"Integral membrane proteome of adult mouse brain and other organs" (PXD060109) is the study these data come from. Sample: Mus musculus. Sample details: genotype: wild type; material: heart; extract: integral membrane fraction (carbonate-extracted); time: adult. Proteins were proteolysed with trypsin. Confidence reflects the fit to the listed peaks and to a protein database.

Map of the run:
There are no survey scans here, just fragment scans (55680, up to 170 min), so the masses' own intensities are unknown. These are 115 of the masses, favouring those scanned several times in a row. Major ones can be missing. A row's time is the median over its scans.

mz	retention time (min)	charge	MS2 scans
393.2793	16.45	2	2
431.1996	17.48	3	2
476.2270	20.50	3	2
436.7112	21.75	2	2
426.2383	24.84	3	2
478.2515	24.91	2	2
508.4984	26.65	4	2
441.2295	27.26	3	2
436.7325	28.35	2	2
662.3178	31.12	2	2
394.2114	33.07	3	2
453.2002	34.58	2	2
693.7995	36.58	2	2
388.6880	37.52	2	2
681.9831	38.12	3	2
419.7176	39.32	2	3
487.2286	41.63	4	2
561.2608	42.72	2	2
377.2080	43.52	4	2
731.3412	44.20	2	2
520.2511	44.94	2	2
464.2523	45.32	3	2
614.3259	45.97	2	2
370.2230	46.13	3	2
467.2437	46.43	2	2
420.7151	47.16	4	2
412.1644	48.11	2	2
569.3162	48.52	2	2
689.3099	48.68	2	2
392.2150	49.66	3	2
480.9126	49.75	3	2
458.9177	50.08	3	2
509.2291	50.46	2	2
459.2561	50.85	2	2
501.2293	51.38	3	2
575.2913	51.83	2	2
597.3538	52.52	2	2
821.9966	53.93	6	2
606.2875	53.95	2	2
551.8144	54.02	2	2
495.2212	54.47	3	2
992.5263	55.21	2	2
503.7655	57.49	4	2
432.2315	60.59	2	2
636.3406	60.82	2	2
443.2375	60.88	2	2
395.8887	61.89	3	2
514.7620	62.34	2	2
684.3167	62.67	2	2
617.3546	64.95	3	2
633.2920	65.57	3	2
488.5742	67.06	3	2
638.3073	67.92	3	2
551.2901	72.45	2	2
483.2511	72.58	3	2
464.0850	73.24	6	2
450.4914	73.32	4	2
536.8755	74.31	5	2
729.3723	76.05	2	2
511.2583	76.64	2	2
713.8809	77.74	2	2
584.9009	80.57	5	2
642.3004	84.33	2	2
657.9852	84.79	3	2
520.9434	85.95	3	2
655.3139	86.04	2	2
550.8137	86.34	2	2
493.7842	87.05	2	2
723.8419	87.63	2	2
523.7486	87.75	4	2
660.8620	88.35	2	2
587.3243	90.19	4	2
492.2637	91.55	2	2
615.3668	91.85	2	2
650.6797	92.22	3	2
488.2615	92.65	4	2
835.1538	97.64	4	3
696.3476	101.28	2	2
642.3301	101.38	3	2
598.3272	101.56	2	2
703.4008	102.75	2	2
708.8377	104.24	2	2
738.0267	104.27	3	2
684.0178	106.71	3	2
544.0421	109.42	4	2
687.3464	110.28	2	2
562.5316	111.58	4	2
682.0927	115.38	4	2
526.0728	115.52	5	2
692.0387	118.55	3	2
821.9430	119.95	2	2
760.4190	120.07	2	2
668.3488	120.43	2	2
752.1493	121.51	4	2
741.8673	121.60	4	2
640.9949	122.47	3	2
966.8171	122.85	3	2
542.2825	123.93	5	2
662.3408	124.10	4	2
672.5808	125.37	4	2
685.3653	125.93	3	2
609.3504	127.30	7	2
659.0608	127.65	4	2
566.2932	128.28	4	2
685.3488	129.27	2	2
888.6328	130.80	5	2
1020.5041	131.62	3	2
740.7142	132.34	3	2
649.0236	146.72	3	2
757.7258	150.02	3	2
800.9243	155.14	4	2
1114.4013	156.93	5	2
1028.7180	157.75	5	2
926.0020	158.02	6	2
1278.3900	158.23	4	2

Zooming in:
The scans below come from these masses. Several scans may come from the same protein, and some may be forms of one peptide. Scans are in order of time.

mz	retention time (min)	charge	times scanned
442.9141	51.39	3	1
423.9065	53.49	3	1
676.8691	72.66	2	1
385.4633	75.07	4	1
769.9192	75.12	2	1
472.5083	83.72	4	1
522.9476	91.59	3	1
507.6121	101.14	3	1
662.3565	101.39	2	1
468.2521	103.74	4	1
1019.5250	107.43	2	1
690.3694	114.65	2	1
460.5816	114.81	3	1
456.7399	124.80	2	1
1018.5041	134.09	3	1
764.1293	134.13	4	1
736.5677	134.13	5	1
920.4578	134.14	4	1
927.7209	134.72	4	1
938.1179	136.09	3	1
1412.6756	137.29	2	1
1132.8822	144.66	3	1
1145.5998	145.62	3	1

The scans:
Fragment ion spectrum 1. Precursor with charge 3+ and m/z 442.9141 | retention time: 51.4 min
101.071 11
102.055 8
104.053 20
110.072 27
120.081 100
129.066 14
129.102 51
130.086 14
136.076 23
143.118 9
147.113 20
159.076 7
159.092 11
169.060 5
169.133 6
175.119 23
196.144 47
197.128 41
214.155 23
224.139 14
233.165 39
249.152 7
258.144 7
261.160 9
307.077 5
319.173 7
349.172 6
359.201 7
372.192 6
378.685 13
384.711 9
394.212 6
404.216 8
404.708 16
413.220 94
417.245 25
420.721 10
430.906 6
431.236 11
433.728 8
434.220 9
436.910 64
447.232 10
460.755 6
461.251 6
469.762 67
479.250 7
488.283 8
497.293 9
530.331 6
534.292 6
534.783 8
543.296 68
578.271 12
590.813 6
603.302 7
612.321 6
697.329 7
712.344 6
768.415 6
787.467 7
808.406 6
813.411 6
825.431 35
Assigned peaks: 147.113 -> y1, 497.293 -> y3, 249.152 -> y3^2, 612.321 -> y4, 768.415 -> y6, 384.711 -> y6^2, 825.431 -> y7, 413.220 -> y7^2, 469.762 -> y8^2, 543.296 -> y9^2, 590.813 -> b10^2, 129.102 -> y1-18, 130.086 -> y1-17, 808.406 -> y7-17, 404.216 -> y7-18^2, 404.708 -> y7-17^2, 460.755 -> y8-18^2, 461.251 -> y8-17^2, 534.292 -> y9-18^2, 534.783 -> y9-17^2, 224.139 -> b2-18, 372.192 -> b3-17, 813.411 -> b8-17, 101.071 -> a1, 214.155 -> a2, 436.910 -> parent-18^3, 233.165 -> internal-IF-28, 261.160 -> internal-IF, 110.072 -> imm(H), 120.081 -> imm(F)
Sequence: QIFLGGVDRH(+57.02)K
Est. probability: 75%
Also possible: another sequence or form (25%)

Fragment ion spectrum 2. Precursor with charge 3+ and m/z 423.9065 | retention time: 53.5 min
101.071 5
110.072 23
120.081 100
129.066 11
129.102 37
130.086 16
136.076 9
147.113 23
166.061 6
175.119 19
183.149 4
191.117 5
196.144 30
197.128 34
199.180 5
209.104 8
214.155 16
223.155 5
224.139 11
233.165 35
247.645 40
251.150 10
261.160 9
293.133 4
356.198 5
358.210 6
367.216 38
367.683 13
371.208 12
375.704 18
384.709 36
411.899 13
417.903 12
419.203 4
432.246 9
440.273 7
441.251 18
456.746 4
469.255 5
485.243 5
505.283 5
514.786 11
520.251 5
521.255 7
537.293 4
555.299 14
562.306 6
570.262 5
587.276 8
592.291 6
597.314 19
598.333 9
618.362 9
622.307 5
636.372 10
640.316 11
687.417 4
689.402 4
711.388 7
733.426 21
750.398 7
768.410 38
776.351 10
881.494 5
Assigned peaks: 147.113 -> y1, 440.273 -> y3, 555.299 -> y4, 711.388 -> y6, 356.198 -> y6^2, 768.410 -> y7, 384.709 -> y7^2, 881.494 -> y8, 441.251 -> y8^2, 514.786 -> y9^2, 562.306 -> b10^2, 129.102 -> y1-18, 130.086 -> y1-17, 537.293 -> y4-18, 750.398 -> y7-18, 375.704 -> y7-18^2, 432.246 -> y8-18^2, 224.139 -> b2-18, 371.208 -> b3-18, 598.333 -> b6-18, 101.071 -> a1, 214.155 -> a2, 417.903 -> parent-18^3, 233.165 -> internal-IF-28, 261.160 -> internal-IF, 110.072 -> imm(H), 120.081 -> imm(F)
Sequence: QIFLGGVDRHK
Est. probability: 99%
Also possible: none

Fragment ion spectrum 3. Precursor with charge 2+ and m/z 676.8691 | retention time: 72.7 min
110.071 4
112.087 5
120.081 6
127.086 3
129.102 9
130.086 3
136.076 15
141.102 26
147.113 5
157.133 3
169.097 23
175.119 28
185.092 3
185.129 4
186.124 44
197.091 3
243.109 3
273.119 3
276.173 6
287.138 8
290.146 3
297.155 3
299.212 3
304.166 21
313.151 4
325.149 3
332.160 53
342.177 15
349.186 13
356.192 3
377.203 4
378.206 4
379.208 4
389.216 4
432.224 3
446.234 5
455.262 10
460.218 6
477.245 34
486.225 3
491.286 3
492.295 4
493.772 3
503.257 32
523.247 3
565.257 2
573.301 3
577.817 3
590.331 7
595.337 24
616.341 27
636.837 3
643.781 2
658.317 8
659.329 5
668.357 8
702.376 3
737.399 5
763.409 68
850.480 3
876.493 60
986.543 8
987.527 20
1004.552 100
Assigned peaks: 175.119 -> y1, 290.146 -> y2, 389.216 -> y3, 446.234 -> y4, 503.257 -> y5, 616.341 -> y6, 763.409 -> y7, 876.493 -> y8, 1004.552 -> y9, 595.337 -> y10^2, 349.186 -> b2, 477.245 -> b3, 590.331 -> b4, 737.399 -> b5, 850.480 -> b6, 273.119 -> y2-17, 486.225 -> y5-17, 986.543 -> y9-18, 987.527 -> y9-17, 493.772 -> y9-18^2, 332.160 -> b2-17, 460.218 -> b3-17, 573.301 -> b4-17, 668.357 -> parent-17^2, 112.087 -> imm(R-17), 120.081 -> imm(F), 136.076 -> imm(Y)
Sequence: YK(+57.02)QIFLGGVDR
Est. probability: 90%
Also possible: none

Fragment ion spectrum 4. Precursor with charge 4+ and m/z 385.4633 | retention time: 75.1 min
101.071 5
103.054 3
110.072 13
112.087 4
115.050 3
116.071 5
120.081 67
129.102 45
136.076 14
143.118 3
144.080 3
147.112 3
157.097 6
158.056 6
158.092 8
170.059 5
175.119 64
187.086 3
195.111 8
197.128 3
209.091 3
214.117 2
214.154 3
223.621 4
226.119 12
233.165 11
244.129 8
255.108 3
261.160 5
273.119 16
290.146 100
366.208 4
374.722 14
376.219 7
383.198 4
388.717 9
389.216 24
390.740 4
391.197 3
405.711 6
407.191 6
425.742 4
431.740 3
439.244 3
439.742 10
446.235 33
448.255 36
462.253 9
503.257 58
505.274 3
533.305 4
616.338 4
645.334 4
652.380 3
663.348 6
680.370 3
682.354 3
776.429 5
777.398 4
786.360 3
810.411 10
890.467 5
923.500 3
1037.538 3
Relative to scan 3, the neutral mass is about 186.10 Da heavier. Shared peaks include that scan's y1, y2, y3, y4, y5 and y6. Shifted by that mass: that scan's b3 to 663.348 (b5 here), b4 to 776.429 (b6 here), b5 to 923.500 (b7 here).
Assigned peaks: 175.119 -> y1, 290.146 -> y2, 389.216 -> y3, 195.111 -> y3^2, 446.235 -> y4, 223.621 -> y4^2, 503.257 -> y5, 616.338 -> y6, 244.129 -> b2, 407.191 -> b3, 663.348 -> b5, 776.429 -> b6, 388.717 -> b6^2, 923.500 -> b7, 462.253 -> b7^2, 158.092 -> y1-17, 273.119 -> y2-17, 226.119 -> b2-18, 645.334 -> b5-18, 115.050 -> internal-GG, 129.102 -> internal-GV-28, 157.097 -> internal-GV, 214.117 -> internal-GGV, 233.165 -> internal-IF-28, 261.160 -> internal-IF, 533.305 -> internal-YKQI, 101.071 -> imm(Q), 112.087 -> imm(R-17), 120.081 -> imm(F), 136.076 -> imm(Y)
Sequence: DKYKQIFLGGVDR
Est. probability: 98%
Also possible: none

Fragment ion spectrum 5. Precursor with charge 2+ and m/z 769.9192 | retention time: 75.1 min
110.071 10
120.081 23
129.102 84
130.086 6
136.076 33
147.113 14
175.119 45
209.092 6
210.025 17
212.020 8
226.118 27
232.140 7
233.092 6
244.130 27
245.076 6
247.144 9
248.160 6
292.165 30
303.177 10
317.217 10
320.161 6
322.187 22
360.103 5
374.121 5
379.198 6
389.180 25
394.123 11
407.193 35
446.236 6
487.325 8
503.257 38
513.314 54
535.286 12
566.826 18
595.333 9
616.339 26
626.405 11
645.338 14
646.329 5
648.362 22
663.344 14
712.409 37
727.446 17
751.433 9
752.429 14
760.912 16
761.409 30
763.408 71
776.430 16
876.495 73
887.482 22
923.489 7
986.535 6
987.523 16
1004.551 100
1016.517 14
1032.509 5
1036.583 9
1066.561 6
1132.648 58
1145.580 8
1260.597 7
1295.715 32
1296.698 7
The same neutral mass as scan 4, at another charge and at about the same time. Recurring here: scan 4's b3, b5, b6, b7, y1, y4, y5 and y6.
Assigned peaks: 175.119 -> y1, 446.236 -> y4, 503.257 -> y5, 616.339 -> y6, 763.408 -> y7, 876.495 -> y8, 1004.551 -> y9, 1132.648 -> y10, 566.826 -> y10^2, 1295.715 -> y11, 648.362 -> y11^2, 712.409 -> y12^2, 244.130 -> b2, 407.193 -> b3, 535.286 -> b4, 663.344 -> b5, 776.430 -> b6, 923.489 -> b7, 1036.583 -> b8, 986.535 -> y9-18, 987.523 -> y9-17, 226.118 -> b2-18, 389.180 -> b3-18, 645.338 -> b5-18, 379.198 -> a3, 760.912 -> parent-18^2, 761.409 -> parent-17^2, 292.165 -> internal-KY, 120.081 -> imm(F), 136.076 -> imm(Y)
Sequence: DKYKQIFLGGVDR
Est. probability: 99%
Also possible: none

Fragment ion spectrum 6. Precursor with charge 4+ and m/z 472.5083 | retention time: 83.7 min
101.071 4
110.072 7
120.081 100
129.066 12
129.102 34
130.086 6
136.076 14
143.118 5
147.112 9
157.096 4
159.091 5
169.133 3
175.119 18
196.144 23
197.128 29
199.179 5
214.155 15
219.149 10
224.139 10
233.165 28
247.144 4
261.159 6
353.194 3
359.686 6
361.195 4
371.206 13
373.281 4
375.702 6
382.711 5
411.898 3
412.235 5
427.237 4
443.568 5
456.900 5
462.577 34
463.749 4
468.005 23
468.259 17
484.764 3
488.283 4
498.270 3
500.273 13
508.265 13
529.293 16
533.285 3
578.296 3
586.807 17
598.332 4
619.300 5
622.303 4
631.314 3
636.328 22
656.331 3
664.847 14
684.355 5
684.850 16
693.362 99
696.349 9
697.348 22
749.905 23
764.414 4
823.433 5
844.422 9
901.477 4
Compared with scan 2, this peptide measures about 617.31 Da heavier. Moved by the same mass, divided by the ion's charge: that scan's y1 to 764.414 (y5 here), y6^2 to 664.847 (y10^2 here), y7^2 to 693.362 (y11^2 here), y8^2 to 749.905 (y12^2 here), y9^2 to 823.433 (y13^2 here).
Assigned peaks: 175.119 -> y1, 361.195 -> y2, 508.265 -> y3, 636.328 -> y4, 764.414 -> y5, 382.711 -> y5^2, 901.477 -> y6, 529.293 -> y7^2, 353.194 -> y7^3, 586.807 -> y8^2, 664.847 -> y10^2, 443.568 -> y10^3, 693.362 -> y11^2, 462.577 -> y11^3, 749.905 -> y12^2, 500.273 -> y12^3, 823.433 -> y13^2, 619.300 -> y4-17, 578.296 -> y8-17^2, 656.331 -> y10-17^2, 684.355 -> y11-18^2, 684.850 -> y11-17^2, 224.139 -> b2-18, 371.206 -> b3-18, 598.332 -> b6-18, 484.764 -> b9-18^2, 101.071 -> a1, 214.155 -> a2, 468.005 -> parent-18^4, 468.259 -> parent-17^4, 129.102 -> internal-GV-28, 157.096 -> internal-GV, 233.165 -> internal-IF-28, 261.159 -> internal-IF, 110.072 -> imm(H), 120.081 -> imm(F), 159.091 -> imm(W)
Sequence: QIFLGGVDRHKQFWR
Est. probability: 99%
Also possible: none

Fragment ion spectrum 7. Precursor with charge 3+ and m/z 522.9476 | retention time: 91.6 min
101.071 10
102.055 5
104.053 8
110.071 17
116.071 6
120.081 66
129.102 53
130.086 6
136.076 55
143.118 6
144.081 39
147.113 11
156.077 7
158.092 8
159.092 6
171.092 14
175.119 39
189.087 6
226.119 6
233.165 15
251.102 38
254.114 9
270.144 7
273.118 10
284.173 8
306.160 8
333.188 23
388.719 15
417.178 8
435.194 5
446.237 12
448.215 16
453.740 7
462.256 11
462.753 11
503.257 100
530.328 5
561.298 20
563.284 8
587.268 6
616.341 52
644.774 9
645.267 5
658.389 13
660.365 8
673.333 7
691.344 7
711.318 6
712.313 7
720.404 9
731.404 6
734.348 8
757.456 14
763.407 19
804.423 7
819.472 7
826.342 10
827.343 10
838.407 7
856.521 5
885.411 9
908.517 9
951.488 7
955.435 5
Against scan 4, this peptide measures about 28.00 Da heavier. The peaks in common include that scan's y1, y4, y5 and y6. Moved by the same mass: that scan's b3 to 435.194, b5 to 691.344, b6 to 804.423, b7 to 951.488.
Assigned peaks: 175.119 -> y1, 446.237 -> y4, 503.257 -> y5, 616.341 -> y6, 763.407 -> y7, 435.194 -> b3, 563.284 -> b4, 691.344 -> b5, 804.423 -> b6, 951.488 -> b7, 561.298 -> b9^2, 158.092 -> y1-17, 273.118 -> y2-17, 254.114 -> b2-18, 417.178 -> b3-18, 673.333 -> b5-18, 101.071 -> imm(Q), 120.081 -> imm(F), 136.076 -> imm(Y)
Sequence: (+27.99)-DKYKQIFLGGVDR
Est. probability: 75%
Also possible: another sequence or form (25%)

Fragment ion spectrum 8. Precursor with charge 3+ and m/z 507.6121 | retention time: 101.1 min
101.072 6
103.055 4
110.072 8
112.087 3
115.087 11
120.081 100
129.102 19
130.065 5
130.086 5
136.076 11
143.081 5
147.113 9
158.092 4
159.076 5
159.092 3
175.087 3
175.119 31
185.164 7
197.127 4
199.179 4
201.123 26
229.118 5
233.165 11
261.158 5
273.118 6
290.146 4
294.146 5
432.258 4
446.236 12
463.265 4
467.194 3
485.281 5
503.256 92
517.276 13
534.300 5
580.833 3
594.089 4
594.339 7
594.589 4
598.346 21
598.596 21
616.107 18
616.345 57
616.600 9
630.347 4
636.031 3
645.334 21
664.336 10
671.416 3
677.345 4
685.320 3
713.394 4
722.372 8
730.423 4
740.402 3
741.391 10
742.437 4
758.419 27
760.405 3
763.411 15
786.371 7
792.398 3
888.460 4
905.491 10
Assigned peaks: 175.119 -> y1, 290.146 -> y2, 446.236 -> y4, 503.256 -> y5, 616.345 -> y6, 763.411 -> y7, 517.276 -> b4, 645.334 -> b5, 758.419 -> b6, 905.491 -> b7, 158.092 -> y1-17, 273.118 -> y2-17, 740.402 -> b6-18, 741.391 -> b6-17, 888.460 -> b7-17, 730.423 -> a6, 233.165 -> internal-IF-28, 261.158 -> internal-IF, 101.072 -> imm(Q), 112.087 -> imm(R-17), 120.081 -> imm(F), 136.076 -> imm(Y)
Sequence: D(-18.01)KYKQIFLGGVDR
Est. probability: 30%
Also possible: another sequence or form (70%)

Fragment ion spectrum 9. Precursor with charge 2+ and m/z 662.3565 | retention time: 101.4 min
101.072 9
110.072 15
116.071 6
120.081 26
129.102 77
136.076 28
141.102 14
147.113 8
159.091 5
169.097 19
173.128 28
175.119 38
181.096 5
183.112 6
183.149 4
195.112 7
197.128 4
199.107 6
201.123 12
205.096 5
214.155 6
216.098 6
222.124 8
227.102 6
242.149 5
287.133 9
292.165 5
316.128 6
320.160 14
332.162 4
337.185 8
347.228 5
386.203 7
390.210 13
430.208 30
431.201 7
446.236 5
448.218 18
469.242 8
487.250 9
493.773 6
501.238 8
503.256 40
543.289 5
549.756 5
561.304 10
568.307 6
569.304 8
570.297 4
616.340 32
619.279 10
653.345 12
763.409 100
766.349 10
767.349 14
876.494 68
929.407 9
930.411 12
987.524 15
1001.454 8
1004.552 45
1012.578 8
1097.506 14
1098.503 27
Against scan 3, this peptide measures about 29.03 Da lighter. Recurring here: scan 3's y1, y4, y5, y6, y7, y8 and y9. Moved by the same mass: that scan's b2 to 320.160, b3 to 448.218, b4 to 561.304.
Assigned peaks: 175.119 -> y1, 446.236 -> y4, 503.256 -> y5, 616.340 -> y6, 763.409 -> y7, 876.494 -> y8, 1004.552 -> y9, 320.160 -> b2, 448.218 -> b3, 561.304 -> b4, 987.524 -> y9-17, 493.773 -> y9-18^2, 430.208 -> b3-18, 543.289 -> b4-18, 292.165 -> a2, 653.345 -> parent-18^2, 214.155 -> internal-QI-28, 242.149 -> internal-QI, 101.072 -> imm(Q), 120.081 -> imm(F), 136.076 -> imm(Y)
Sequence: (+27.99)-YKQIFLGGVDR
Est. probability: 75%
Also possible: YK(+27.99)QIFLGGVDR (10%)
The site of the modification is ambiguous.

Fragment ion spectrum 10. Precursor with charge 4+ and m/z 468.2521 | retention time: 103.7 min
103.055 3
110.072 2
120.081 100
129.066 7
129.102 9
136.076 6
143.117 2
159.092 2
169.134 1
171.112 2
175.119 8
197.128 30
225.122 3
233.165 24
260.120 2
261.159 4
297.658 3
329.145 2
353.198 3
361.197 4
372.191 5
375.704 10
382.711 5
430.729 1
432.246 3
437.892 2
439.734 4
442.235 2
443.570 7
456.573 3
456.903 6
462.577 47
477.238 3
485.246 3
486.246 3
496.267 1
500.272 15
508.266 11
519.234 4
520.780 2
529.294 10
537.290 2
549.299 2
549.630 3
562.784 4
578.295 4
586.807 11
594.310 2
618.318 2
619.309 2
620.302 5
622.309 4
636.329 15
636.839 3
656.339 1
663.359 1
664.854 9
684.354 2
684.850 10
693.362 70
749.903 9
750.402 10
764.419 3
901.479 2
Against scan 6, this peptide measures about 17.02 Da lighter. Recurring here: scan 6's y7^3, y8^2, y10^2, y10^3, y11^2, y11^3, y12^2 and y12^3.
Assigned peaks: 175.119 -> y1, 361.197 -> y2, 508.266 -> y3, 636.329 -> y4, 764.419 -> y5, 382.711 -> y5^2, 901.479 -> y6, 529.294 -> y7^2, 353.198 -> y7^3, 586.807 -> y8^2, 664.854 -> y10^2, 443.570 -> y10^3, 693.362 -> y11^2, 462.577 -> y11^3, 749.903 -> y12^2, 500.272 -> y12^3, 549.299 -> y13^3, 225.122 -> b2, 372.191 -> b3, 618.318 -> y4-18, 520.780 -> y7-17^2, 578.295 -> y8-17^2, 656.339 -> y10-17^2, 684.354 -> y11-18^2, 684.850 -> y11-17^2, 197.128 -> a2, 143.117 -> internal-LG-28, 171.112 -> internal-LG, 233.165 -> internal-IF-28, 261.159 -> internal-IF, 329.145 -> internal-GGVD, 537.290 -> internal-DRHK, 110.072 -> imm(H), 120.081 -> imm(F), 159.092 -> imm(W), 549.630 -> y13^3 iso1, 750.402 -> y12^2 iso1
Sequence: (-17.03)-QIFLGGVDRHKQFWR
Est. probability: 99%
Also possible: none

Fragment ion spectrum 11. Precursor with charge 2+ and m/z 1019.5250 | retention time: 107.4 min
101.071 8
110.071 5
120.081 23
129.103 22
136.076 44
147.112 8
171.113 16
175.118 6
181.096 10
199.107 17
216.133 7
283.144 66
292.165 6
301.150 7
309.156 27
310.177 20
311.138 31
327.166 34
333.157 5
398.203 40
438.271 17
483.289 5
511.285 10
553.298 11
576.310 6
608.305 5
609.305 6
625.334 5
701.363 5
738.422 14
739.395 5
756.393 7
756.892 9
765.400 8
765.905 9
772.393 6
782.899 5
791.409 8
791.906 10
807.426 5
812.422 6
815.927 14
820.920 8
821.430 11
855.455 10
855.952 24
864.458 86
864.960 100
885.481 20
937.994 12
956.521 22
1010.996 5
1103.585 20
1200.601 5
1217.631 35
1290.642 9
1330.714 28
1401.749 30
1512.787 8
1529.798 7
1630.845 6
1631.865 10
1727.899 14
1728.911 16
Assigned peaks: 147.112 -> y1, 310.177 -> y2, 438.271 -> y3, 553.298 -> y4, 738.422 -> y5, 885.481 -> y6, 956.521 -> y7, 1103.585 -> y8, 1217.631 -> y9, 1330.714 -> y10, 1401.749 -> y11, 1529.798 -> y12, 765.400 -> y12^2, 1630.845 -> y13, 815.927 -> y13^2, 1727.899 -> y14, 864.458 -> y14^2, 937.994 -> y15^2, 311.138 -> b2, 821.430 -> b7, 129.103 -> y1-18, 292.165 -> y2-18, 1200.601 -> y9-17, 1512.787 -> y12-17, 756.393 -> y12-18^2, 756.892 -> y12-17^2, 807.426 -> y13-17^2, 855.455 -> y14-18^2, 283.144 -> a2, 1010.996 -> parent-17^2, 171.113 -> internal-PT-28, 181.096 -> internal-PT-18, 199.107 -> internal-PT, 301.150 -> internal-K(+57.02)D, 309.156 -> internal-PTQ-18, 327.166 -> internal-PTQ, 333.157 -> internal-NFA, 398.203 -> internal-PTQA, 511.285 -> internal-PTQAL, 576.310 -> internal-FK(+57.02)DK, 625.334 -> internal-PTQALN, 101.071 -> imm(Q), 120.081 -> imm(F), 136.076 -> imm(Y), 765.905 -> y12^2 iso1, 864.960 -> y14^2 iso1, 1728.911 -> y14 iso1
Sequence: YFPTQALNFAFK(+57.02)DKYK
Est. probability: 90%
Also possible: none

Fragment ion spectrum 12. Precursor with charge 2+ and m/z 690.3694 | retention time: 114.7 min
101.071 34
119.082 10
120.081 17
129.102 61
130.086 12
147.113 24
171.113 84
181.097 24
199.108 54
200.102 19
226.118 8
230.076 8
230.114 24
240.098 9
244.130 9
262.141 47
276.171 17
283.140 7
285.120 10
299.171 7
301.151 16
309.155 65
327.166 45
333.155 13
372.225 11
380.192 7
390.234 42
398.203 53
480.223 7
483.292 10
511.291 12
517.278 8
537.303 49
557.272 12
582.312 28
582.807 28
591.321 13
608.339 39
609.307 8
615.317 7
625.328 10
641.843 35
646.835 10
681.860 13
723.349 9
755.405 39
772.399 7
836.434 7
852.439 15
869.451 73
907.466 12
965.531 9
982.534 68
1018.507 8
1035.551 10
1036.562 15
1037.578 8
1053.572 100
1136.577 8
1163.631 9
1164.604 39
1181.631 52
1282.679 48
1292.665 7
Assigned peaks: 147.113 -> y1, 262.141 -> y2, 390.234 -> y3, 537.303 -> y4, 608.339 -> y5, 755.405 -> y6, 869.451 -> y7, 982.534 -> y8, 1053.572 -> y9, 1181.631 -> y10, 591.321 -> y10^2, 1282.679 -> y11, 641.843 -> y11^2, 199.108 -> b2, 327.166 -> b3, 398.203 -> b4, 511.291 -> b5, 625.328 -> b6, 772.399 -> b7, 129.102 -> y1-18, 130.086 -> y1-17, 244.130 -> y2-18, 372.225 -> y3-18, 1164.604 -> y10-17, 582.312 -> y10-18^2, 582.807 -> y10-17^2, 181.097 -> b2-18, 309.155 -> b3-18, 380.192 -> b4-18, 171.113 -> a2, 299.171 -> a3, 483.292 -> a5, 681.860 -> parent-17^2, 200.102 -> internal-QA, 230.114 -> internal-TQ, 276.171 -> internal-FK, 283.140 -> internal-TQA-18, 301.151 -> internal-TQA, 333.155 -> internal-NFA, 480.223 -> internal-NFAF, 101.071 -> imm(Q), 120.081 -> imm(F)
Sequence: PTQALNFAFKDK
Est. probability: 99%
Also possible: none

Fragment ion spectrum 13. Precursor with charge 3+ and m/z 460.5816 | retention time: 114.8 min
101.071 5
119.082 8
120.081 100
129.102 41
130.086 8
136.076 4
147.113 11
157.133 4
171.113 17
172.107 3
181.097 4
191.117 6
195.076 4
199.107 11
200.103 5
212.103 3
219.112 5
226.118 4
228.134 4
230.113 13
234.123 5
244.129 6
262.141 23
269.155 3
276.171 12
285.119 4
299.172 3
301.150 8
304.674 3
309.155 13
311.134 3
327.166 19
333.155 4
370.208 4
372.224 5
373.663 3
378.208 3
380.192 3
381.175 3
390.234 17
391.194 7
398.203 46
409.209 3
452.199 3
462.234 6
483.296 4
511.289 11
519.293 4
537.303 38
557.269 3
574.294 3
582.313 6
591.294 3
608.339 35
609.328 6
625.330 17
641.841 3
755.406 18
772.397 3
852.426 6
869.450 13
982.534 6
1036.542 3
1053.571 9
The same neutral mass as scan 12, in a different charge state and at about the same time. Recurring here: that scan's y3, y4, y5, y6, y7, y8, y9 and y11^2.
Assigned peaks: 147.113 -> y1, 262.141 -> y2, 390.234 -> y3, 537.303 -> y4, 269.155 -> y4^2, 608.339 -> y5, 304.674 -> y5^2, 755.406 -> y6, 378.208 -> y6^2, 869.450 -> y7, 982.534 -> y8, 1053.571 -> y9, 641.841 -> y11^2, 199.107 -> b2, 327.166 -> b3, 398.203 -> b4, 511.289 -> b5, 625.330 -> b6, 772.397 -> b7, 129.102 -> y1-18, 130.086 -> y1-17, 244.129 -> y2-18, 372.224 -> y3-18, 519.293 -> y4-18, 852.426 -> y7-17, 1036.542 -> y9-17, 582.313 -> y10-18^2, 181.097 -> b2-18, 309.155 -> b3-18, 380.192 -> b4-18, 381.175 -> b4-17, 171.113 -> a2, 299.172 -> a3, 370.208 -> a4, 172.107 -> internal-QA-28, 191.117 -> internal-FA-28, 200.103 -> internal-QA, 212.103 -> internal-TQ-18, 219.112 -> internal-FA, 228.134 -> internal-LN, 230.113 -> internal-TQ, 276.171 -> internal-FK, 301.150 -> internal-TQA, 333.155 -> internal-NFA, 391.194 -> internal-FKD, 462.234 -> internal-AFKD, 101.071 -> imm(Q), 120.081 -> imm(F)
Sequence: PTQALNFAFKDK
Est. probability: 99%
Also possible: none

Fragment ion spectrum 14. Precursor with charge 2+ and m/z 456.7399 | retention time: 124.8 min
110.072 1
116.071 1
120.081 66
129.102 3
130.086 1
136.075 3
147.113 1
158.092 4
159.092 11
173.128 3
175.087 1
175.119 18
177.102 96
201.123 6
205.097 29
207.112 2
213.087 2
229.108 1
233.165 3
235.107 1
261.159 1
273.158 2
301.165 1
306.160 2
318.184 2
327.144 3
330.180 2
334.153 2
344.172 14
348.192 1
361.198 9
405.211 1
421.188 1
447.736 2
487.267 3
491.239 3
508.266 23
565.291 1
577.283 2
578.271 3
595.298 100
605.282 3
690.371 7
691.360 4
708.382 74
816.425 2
Assigned peaks: 175.119 -> y1, 361.198 -> y2, 508.266 -> y3, 595.298 -> y4, 708.382 -> y5, 205.097 -> b2, 318.184 -> b3, 405.211 -> b4, 158.092 -> y1-17, 344.172 -> y2-17, 491.239 -> y3-17, 577.283 -> y4-18, 578.271 -> y4-17, 690.371 -> y5-18, 691.360 -> y5-17, 177.102 -> a2, 447.736 -> parent-18^2, 173.128 -> internal-LS-28, 201.123 -> internal-LS, 207.112 -> internal-SF-28, 233.165 -> internal-FL-28, 235.107 -> internal-SF, 261.159 -> internal-FL, 306.160 -> internal-FW-28, 330.180 -> internal-FLS-18, 334.153 -> internal-FW, 348.192 -> internal-FLS, 421.188 -> internal-SFW, 120.081 -> imm(F), 159.092 -> imm(W)
Sequence: GFLSFWR
Est. probability: 99%
Also possible: none

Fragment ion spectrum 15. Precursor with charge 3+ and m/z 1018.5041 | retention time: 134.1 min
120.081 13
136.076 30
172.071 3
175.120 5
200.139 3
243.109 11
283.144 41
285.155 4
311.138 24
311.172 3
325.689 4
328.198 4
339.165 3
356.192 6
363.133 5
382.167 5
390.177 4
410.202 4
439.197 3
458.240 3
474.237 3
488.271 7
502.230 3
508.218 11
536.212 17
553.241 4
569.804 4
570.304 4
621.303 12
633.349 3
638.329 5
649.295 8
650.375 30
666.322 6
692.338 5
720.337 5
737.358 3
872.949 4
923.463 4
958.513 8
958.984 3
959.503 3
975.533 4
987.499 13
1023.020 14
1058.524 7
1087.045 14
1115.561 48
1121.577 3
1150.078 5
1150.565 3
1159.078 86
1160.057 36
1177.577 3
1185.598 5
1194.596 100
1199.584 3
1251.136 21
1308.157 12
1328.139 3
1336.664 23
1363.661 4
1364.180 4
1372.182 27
Assigned peaks: 175.120 -> y1, 650.375 -> y5, 325.689 -> y5^2, 975.533 -> y8, 488.271 -> y8^2, 569.804 -> y9^2, 872.949 -> y14^2, 923.463 -> y15^2, 958.984 -> y16^2, 987.499 -> y17^2, 1023.020 -> y18^2, 1058.524 -> y19^2, 1087.045 -> y20^2, 1115.561 -> y21^2, 1159.078 -> y22^2, 1194.596 -> y23^2, 1251.136 -> y24^2, 1308.157 -> y25^2, 1336.664 -> y26^2, 1372.182 -> y27^2, 311.138 -> b2, 439.197 -> b4, 553.241 -> b5, 666.322 -> b6, 737.358 -> b7, 633.349 -> y5-17, 958.513 -> y8-17, 1121.577 -> y9-17, 1150.078 -> y22-18^2, 1150.565 -> y22-17^2, 1185.598 -> y23-18^2, 1328.139 -> y26-17^2, 1363.661 -> y27-17^2, 536.212 -> b5-17, 649.295 -> b6-17, 720.337 -> b7-17, 283.144 -> a2, 638.329 -> a6, 172.071 -> internal-GN, 243.109 -> internal-AGN, 285.155 -> internal-GNL, 356.192 -> internal-AGNL, 390.177 -> internal-FAGN, 120.081 -> imm(F), 136.076 -> imm(Y), 570.304 -> y9^2 iso1
Sequence: YFAGNLASGGAAGATSLC(+57.02)FVYPLDFARTR
Est. probability: 99%
Also possible: none

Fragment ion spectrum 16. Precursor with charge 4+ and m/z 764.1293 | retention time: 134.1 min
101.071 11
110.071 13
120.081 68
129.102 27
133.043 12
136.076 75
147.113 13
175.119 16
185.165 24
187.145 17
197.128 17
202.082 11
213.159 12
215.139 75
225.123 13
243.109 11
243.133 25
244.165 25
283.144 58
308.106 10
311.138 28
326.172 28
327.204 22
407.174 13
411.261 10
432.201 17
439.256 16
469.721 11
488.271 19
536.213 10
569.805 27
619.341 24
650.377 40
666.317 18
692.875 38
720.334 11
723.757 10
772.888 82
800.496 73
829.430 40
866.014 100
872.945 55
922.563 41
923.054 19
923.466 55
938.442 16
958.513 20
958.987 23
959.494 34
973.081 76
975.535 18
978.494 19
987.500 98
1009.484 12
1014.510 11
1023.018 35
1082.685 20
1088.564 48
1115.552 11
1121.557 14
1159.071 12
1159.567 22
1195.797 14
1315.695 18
The same neutral mass as scan 15, at another charge and at about the same time. Shared peaks include scan 15's y9^2, y14^2, y15^2, y16^2, y17^2, y18^2, y21^2 and y22^2.
Assigned peaks: 175.119 -> y1, 650.377 -> y5, 975.535 -> y8, 488.271 -> y8^2, 569.805 -> y9^2, 619.341 -> y10^2, 692.875 -> y11^2, 772.888 -> y12^2, 829.430 -> y13^2, 872.945 -> y14^2, 923.466 -> y15^2, 958.987 -> y16^2, 987.500 -> y17^2, 1023.018 -> y18^2, 1115.552 -> y21^2, 1159.071 -> y22^2, 311.138 -> b2, 666.317 -> b6, 938.442 -> b10, 1009.484 -> b11, 958.513 -> y8-17, 1121.557 -> y9-17, 978.494 -> y17-18^2, 1014.510 -> y18-17^2, 536.213 -> b5-17, 720.334 -> b7-17, 283.144 -> a2, 202.082 -> internal-SGG, 243.109 -> internal-AGN, 308.106 -> internal-C(+57.02)F, 326.172 -> internal-PLD, 407.174 -> internal-C(+57.02)FV, 120.081 -> imm(F), 133.043 -> imm(C(cam)), 136.076 -> imm(Y), 959.494 -> y16^2 iso1, 1159.567 -> y22^2 iso1
Sequence: YFAGNLASGGAAGATSLC(+57.02)FVYPLDFARTR
Est. probability: 99%
Also possible: none

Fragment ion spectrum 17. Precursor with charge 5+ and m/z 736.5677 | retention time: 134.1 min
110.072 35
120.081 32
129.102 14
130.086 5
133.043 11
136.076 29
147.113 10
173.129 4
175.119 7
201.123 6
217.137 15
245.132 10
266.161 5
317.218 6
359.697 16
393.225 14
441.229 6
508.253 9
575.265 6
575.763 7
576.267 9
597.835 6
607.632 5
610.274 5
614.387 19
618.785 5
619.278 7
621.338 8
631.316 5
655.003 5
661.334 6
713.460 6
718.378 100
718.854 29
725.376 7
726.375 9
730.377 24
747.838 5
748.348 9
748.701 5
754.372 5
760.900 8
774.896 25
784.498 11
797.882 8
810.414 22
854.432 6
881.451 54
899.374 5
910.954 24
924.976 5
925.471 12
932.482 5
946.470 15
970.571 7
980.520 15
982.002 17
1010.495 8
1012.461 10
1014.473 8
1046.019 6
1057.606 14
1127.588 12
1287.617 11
Assigned peaks: 175.119 -> y1, 393.225 -> y3, 508.253 -> y4, 621.338 -> y5, 359.697 -> y6^2, 881.451 -> y7, 441.229 -> y7^2, 980.520 -> y8, 1127.588 -> y9, 1287.617 -> y10, 266.161 -> b2, 661.334 -> b10^2, 774.896 -> b12^2, 810.414 -> b13^2, 910.954 -> b16^2, 607.632 -> b16^3, 946.470 -> b17^2, 631.316 -> b17^3, 1010.495 -> b19^2, 1046.019 -> b20^2, 173.129 -> internal-SL-28, 201.123 -> internal-SL, 110.072 -> imm(H), 120.081 -> imm(F), 133.043 -> imm(C(cam)), 136.076 -> imm(Y)
Sequence: HKQFWRYFAGNLASGGAAGATSLC(+57.02)FVYPLDFAR
Est. probability: 98%
Also possible: none

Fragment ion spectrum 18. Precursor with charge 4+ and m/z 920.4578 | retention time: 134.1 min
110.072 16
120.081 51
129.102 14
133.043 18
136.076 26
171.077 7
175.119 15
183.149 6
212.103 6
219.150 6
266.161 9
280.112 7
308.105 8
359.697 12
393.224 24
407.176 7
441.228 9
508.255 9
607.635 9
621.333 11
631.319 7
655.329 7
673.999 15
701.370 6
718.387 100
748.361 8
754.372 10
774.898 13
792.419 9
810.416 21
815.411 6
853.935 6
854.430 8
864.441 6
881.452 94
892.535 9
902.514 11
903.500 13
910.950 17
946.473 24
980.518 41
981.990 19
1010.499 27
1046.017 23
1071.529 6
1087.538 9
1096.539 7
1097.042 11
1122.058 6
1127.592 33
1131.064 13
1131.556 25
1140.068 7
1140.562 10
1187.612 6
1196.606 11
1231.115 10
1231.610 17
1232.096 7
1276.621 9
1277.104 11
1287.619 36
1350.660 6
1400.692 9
Same neutral mass as scan 17, in a different charge state and at about the same time. Shared peaks include scan 17's y4, y5, y6^2, y7, y7^2, y8, y9 and y10.
Assigned peaks: 175.119 -> y1, 393.224 -> y3, 508.255 -> y4, 621.333 -> y5, 718.387 -> y6, 359.697 -> y6^2, 881.452 -> y7, 441.228 -> y7^2, 980.518 -> y8, 1127.592 -> y9, 1287.619 -> y10, 1400.692 -> y11, 266.161 -> b2, 774.898 -> b12^2, 810.416 -> b13^2, 853.935 -> b14^2, 910.950 -> b16^2, 607.635 -> b16^3, 946.473 -> b17^2, 631.319 -> b17^3, 981.990 -> b18^2, 1010.499 -> b19^2, 673.999 -> b19^3, 1046.017 -> b20^2, 1096.539 -> b21^2, 1140.068 -> b22^2, 1196.606 -> b23^2, 1276.621 -> b24^2, 701.370 -> y6-17, 1087.538 -> b21-18^2, 1131.064 -> b22-18^2, 1131.556 -> b22-17^2, 1187.612 -> b23-18^2, 280.112 -> internal-C(+57.02)F-28, 308.105 -> internal-C(+57.02)F, 407.176 -> internal-C(+57.02)FV, 110.072 -> imm(H), 120.081 -> imm(F), 133.043 -> imm(C(cam)), 136.076 -> imm(Y), 854.430 -> b14^2 iso1, 1097.042 -> b21^2 iso1, 1140.562 -> b22^2 iso1
Sequence: HKQFWRYFAGNLASGGAAGATSLC(+57.02)FVYPLDFAR
Est. probability: 98%
Also possible: none

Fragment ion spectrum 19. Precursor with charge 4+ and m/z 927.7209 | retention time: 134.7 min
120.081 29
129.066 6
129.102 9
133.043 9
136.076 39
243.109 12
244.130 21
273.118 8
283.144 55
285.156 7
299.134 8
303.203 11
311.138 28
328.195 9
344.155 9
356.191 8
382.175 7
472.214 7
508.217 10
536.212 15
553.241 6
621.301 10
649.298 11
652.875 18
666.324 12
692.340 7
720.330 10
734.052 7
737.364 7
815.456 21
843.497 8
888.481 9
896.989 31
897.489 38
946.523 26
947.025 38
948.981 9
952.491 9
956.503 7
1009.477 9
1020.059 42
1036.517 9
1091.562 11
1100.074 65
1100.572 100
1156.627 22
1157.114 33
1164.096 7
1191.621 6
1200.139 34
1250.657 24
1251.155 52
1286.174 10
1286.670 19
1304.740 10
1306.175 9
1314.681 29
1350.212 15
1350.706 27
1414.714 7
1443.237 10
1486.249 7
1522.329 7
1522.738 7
Relative to scan 15, the neutral mass is about 654.36 Da heavier. Recurring here: scan 15's b2, b5, b6 and b7. Shifted by that mass, divided by the ion's charge: that scan's y5 to 1304.740 (y12 here), y5^2 to 652.875 (y12^2 here), y8^2 to 815.456 (y15^2 here), y9^2 to 896.989 (y16^2 here), y14^2 to 1200.139 (y21^2 here).
Assigned peaks: 303.203 -> y3, 1304.740 -> y12, 652.875 -> y12^2, 815.456 -> y15^2, 896.989 -> y16^2, 946.523 -> y17^2, 1020.059 -> y18^2, 1100.074 -> y19^2, 1156.627 -> y20^2, 1200.139 -> y21^2, 1250.657 -> y22^2, 1286.174 -> y23^2, 1314.681 -> y24^2, 1350.212 -> y25^2, 1486.249 -> y29^2, 311.138 -> b2, 382.175 -> b3, 553.241 -> b5, 666.324 -> b6, 737.364 -> b7, 1009.477 -> b11, 129.102 -> y1-18, 328.195 -> y7-18^2, 888.481 -> y16-17^2, 1091.562 -> y19-17^2, 1191.621 -> y21-17^2, 1306.175 -> y24-17^2, 536.212 -> b5-17, 649.298 -> b6-17, 720.330 -> b7-17, 283.144 -> a2, 129.066 -> internal-AG, 243.109 -> internal-AGN, 273.118 -> internal-ASGG, 285.156 -> internal-GNL, 356.191 -> internal-AGNL, 120.081 -> imm(F), 133.043 -> imm(C(cam)), 136.076 -> imm(Y), 897.489 -> y16^2 iso1, 947.025 -> y17^2 iso1, 1100.572 -> y19^2 iso1, 1251.155 -> y22^2 iso1, 1286.670 -> y23^2 iso1, 1350.706 -> y25^2 iso1
Sequence: YFAGNLASGGAAGATSLC(+57.02)FVYPLDFARTRLAADVGK
Est. probability: 99%
Also possible: none

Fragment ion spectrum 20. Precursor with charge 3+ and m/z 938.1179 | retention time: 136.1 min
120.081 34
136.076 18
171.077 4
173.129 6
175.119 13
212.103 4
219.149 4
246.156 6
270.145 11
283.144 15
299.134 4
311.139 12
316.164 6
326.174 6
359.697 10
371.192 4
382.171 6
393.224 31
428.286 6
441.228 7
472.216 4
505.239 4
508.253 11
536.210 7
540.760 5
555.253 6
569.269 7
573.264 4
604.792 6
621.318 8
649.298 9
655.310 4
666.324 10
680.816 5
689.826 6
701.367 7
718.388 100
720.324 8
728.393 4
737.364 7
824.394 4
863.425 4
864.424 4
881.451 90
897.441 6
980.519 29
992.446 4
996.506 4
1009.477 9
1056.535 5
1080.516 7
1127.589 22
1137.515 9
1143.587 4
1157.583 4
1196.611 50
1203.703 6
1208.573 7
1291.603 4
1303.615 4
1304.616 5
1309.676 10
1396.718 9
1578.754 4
Assigned peaks: no assignments
Sequence: no peptide assigned

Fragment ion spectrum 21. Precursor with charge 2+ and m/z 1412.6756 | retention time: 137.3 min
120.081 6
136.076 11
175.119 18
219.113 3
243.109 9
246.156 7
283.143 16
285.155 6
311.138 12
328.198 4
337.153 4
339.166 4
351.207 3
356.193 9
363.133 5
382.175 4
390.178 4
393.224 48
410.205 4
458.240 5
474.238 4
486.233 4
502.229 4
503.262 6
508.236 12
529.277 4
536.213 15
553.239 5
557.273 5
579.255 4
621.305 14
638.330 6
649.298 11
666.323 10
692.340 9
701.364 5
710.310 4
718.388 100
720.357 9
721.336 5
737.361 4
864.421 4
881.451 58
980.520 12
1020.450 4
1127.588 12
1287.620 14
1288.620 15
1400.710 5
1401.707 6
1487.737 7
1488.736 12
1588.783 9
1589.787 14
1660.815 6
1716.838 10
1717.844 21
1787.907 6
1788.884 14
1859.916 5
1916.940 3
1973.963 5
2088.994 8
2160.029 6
Against scan 16, this peptide measures about 229.15 Da lighter. Shared peaks include that scan's b2, b6 and y1.
Assigned peaks: 175.119 -> y1, 246.156 -> y2, 393.224 -> y3, 718.388 -> y6, 881.451 -> y7, 980.520 -> y8, 1127.588 -> y9, 1287.620 -> y10, 1400.710 -> y11, 1487.737 -> y12, 1588.783 -> y13, 1716.838 -> y15, 311.138 -> b2, 382.175 -> b3, 553.239 -> b5, 666.323 -> b6, 737.361 -> b7, 701.364 -> y6-17, 864.421 -> y7-17, 536.213 -> b5-17, 649.298 -> b6-17, 1020.450 -> b11-17, 283.143 -> a2, 638.330 -> a6, 219.113 -> internal-FA, 243.109 -> internal-AGN, 285.155 -> internal-GNL, 356.193 -> internal-AGNL, 390.178 -> internal-FAGN, 410.205 -> internal-FVY, 120.081 -> imm(F), 136.076 -> imm(Y), 1288.620 -> y10 iso1, 1401.707 -> y11 iso1, 1488.736 -> y12 iso1, 1589.787 -> y13 iso1
Sequence: YFAGNLAS(+27.99)GGAAGATSLC(+57.02)FVYPLDFAR
Est. probability: 85%
Also possible: another sequence or form (15%)

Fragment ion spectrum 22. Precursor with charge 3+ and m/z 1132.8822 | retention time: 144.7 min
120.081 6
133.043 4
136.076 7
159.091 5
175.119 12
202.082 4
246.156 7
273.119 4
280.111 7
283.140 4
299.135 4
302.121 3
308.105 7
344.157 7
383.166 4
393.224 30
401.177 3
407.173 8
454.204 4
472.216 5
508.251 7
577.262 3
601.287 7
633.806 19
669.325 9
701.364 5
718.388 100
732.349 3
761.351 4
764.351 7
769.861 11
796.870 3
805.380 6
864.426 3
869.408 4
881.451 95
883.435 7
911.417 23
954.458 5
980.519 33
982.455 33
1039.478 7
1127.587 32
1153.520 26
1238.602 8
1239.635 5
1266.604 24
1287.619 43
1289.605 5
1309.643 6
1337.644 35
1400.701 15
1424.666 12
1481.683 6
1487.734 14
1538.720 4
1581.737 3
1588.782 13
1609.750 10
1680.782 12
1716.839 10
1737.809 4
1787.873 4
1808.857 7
Relative to scan 18, the neutral mass is about 282.18 Da lighter. The peaks in common include scan 18's y3, y4, y6, y7, y8, y9, y10 and y11. Moved by the same mass, divided by the ion's charge: scan 18's b12^2 to 633.806 (b10^2 here), b13^2 to 669.325 (b11^2 here), b16^2 to 769.861 (b14^2 here), b17^2 to 805.380 (b15^2 here), b19^2 to 869.408 (b17^2 here).
Assigned peaks: 175.119 -> y1, 246.156 -> y2, 393.224 -> y3, 508.251 -> y4, 718.388 -> y6, 881.451 -> y7, 980.519 -> y8, 1127.587 -> y9, 1287.619 -> y10, 1400.701 -> y11, 1487.734 -> y12, 1588.782 -> y13, 1716.839 -> y15, 1787.873 -> y16, 601.287 -> b4, 764.351 -> b5, 911.417 -> b6, 982.455 -> b7, 1039.478 -> b8, 1153.520 -> b9, 577.262 -> b9^2, 1266.604 -> b10, 633.806 -> b10^2, 1337.644 -> b11, 669.325 -> b11^2, 1424.666 -> b12, 1481.683 -> b13, 1538.720 -> b14, 769.861 -> b14^2, 1609.750 -> b15, 805.380 -> b15^2, 1680.782 -> b16, 1737.809 -> b17, 869.408 -> b17^2, 1808.857 -> b18, 701.364 -> y6-17, 864.426 -> y7-17, 732.349 -> b13-18^2, 761.351 -> b14-17^2, 796.870 -> b15-17^2, 954.458 -> a7, 1238.602 -> a10, 1309.643 -> a11, 202.082 -> internal-SGG, 273.119 -> internal-ASGG, 280.111 -> internal-C(+57.02)F-28, 308.105 -> internal-C(+57.02)F, 407.173 -> internal-C(+57.02)FV, 120.081 -> imm(F), 133.043 -> imm(C(cam)), 136.076 -> imm(Y), 159.091 -> imm(W)
Sequence: (-17.03)-QFWRYFAGNLASGGAAGATSLC(+57.02)FVYPLDFAR
Est. probability: 99%
Also possible: none

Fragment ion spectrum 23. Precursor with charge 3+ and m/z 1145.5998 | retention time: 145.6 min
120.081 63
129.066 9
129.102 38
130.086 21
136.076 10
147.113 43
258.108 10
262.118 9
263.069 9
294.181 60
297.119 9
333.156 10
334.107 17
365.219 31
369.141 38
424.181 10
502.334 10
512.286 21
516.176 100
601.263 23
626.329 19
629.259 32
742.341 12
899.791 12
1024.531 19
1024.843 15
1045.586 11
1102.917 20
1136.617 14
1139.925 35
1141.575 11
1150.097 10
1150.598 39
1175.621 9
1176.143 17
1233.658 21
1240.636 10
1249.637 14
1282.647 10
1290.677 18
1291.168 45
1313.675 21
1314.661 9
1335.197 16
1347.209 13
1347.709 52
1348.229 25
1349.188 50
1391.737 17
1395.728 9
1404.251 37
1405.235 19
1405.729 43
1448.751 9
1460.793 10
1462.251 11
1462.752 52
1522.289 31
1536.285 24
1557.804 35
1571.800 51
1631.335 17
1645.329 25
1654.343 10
Assigned peaks: 147.113 -> y1, 294.181 -> y2, 365.219 -> y3, 512.286 -> y4, 626.329 -> y5, 1136.617 -> y10, 258.108 -> b2, 1150.097 -> b19^2, 1405.235 -> b24^2, 1462.251 -> b25^2, 129.102 -> y1-18, 130.086 -> y1-17, 297.119 -> b3-18, 1141.575 -> b19-17^2, 1240.636 -> b21-17^2, 1139.925 -> parent-17^3, 333.156 -> internal-QGF, 120.081 -> imm(F), 136.076 -> imm(Y), 1405.729 -> b24^2 iso1
Sequence: EQGFLSFWRGNLANVIRYFPTQALNFAFK
Est. probability: 90%
Also possible: none

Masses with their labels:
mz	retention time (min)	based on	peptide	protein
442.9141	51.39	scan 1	QIFLGGVDRH(+57.02)K (uncertain)	Slc25a4, if the peptide is right
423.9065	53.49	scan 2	QIFLGGVDRHK	Slc25a4
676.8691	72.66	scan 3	YK(+57.02)QIFLGGVDR	Slc25a4
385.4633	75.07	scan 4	DKYKQIFLGGVDR	Slc25a4
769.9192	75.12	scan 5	DKYKQIFLGGVDR	Slc25a4
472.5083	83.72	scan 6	QIFLGGVDRHKQFWR	Slc25a4
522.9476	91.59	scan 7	(+27.99)-DKYKQIFLGGVDR (uncertain)	Slc25a4, if the peptide is right
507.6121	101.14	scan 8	D(-18.01)KYKQIFLGGVDR (only a guess)	Slc25a4, if the peptide is right
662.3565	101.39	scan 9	(+27.99)-YKQIFLGGVDR (site uncertain)	Slc25a4
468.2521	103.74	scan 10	(-17.03)-QIFLGGVDRHKQFWR	Slc25a4
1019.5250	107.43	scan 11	YFPTQALNFAFK(+57.02)DKYK	Slc25a4 (or a close relative)
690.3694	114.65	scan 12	PTQALNFAFKDK	Slc25a4 (or a close relative)
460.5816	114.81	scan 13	PTQALNFAFKDK	Slc25a4 (or a close relative)
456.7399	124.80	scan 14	GFLSFWR	Slc25a4
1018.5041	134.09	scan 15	YFAGNLASGGAAGATSLC(+57.02)FVYPLDFARTR	Slc25a4 (or a close relative)
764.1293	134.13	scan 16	YFAGNLASGGAAGATSLC(+57.02)FVYPLDFARTR	Slc25a4 (or a close relative)
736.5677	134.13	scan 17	HKQFWRYFAGNLASGGAAGATSLC(+57.02)FVYPLDFAR	Slc25a4
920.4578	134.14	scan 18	HKQFWRYFAGNLASGGAAGATSLC(+57.02)FVYPLDFAR	Slc25a4
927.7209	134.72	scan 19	YFAGNLASGGAAGATSLC(+57.02)FVYPLDFARTRLAADVGK	Slc25a4 (or a close relative)
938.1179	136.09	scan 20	unlabelled	-
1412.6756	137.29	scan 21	YFAGNLAS(+27.99)GGAAGATSLC(+57.02)FVYPLDFAR	Slc25a4 (or a close relative)
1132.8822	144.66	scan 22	(-17.03)-QFWRYFAGNLASGGAAGATSLC(+57.02)FVYPLDFAR	Slc25a4 (or a close relative)
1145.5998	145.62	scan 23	EQGFLSFWRGNLANVIRYFPTQALNFAFK	Slc25a4

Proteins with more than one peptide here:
- Scans 2, 3, 4, 5, 6, 9, 10, 11, 12, 13, 14, 15, 16, 17, 18, 19, 21, 22 and 23: 13 peptides of ADP/ATP translocase 1 (Slc25a4, P48962). These scans cover residues 64-147 of its 298 residues. 6 of the peptides could also come from a close relative. Scans 1, 7 and 8 may belong here too.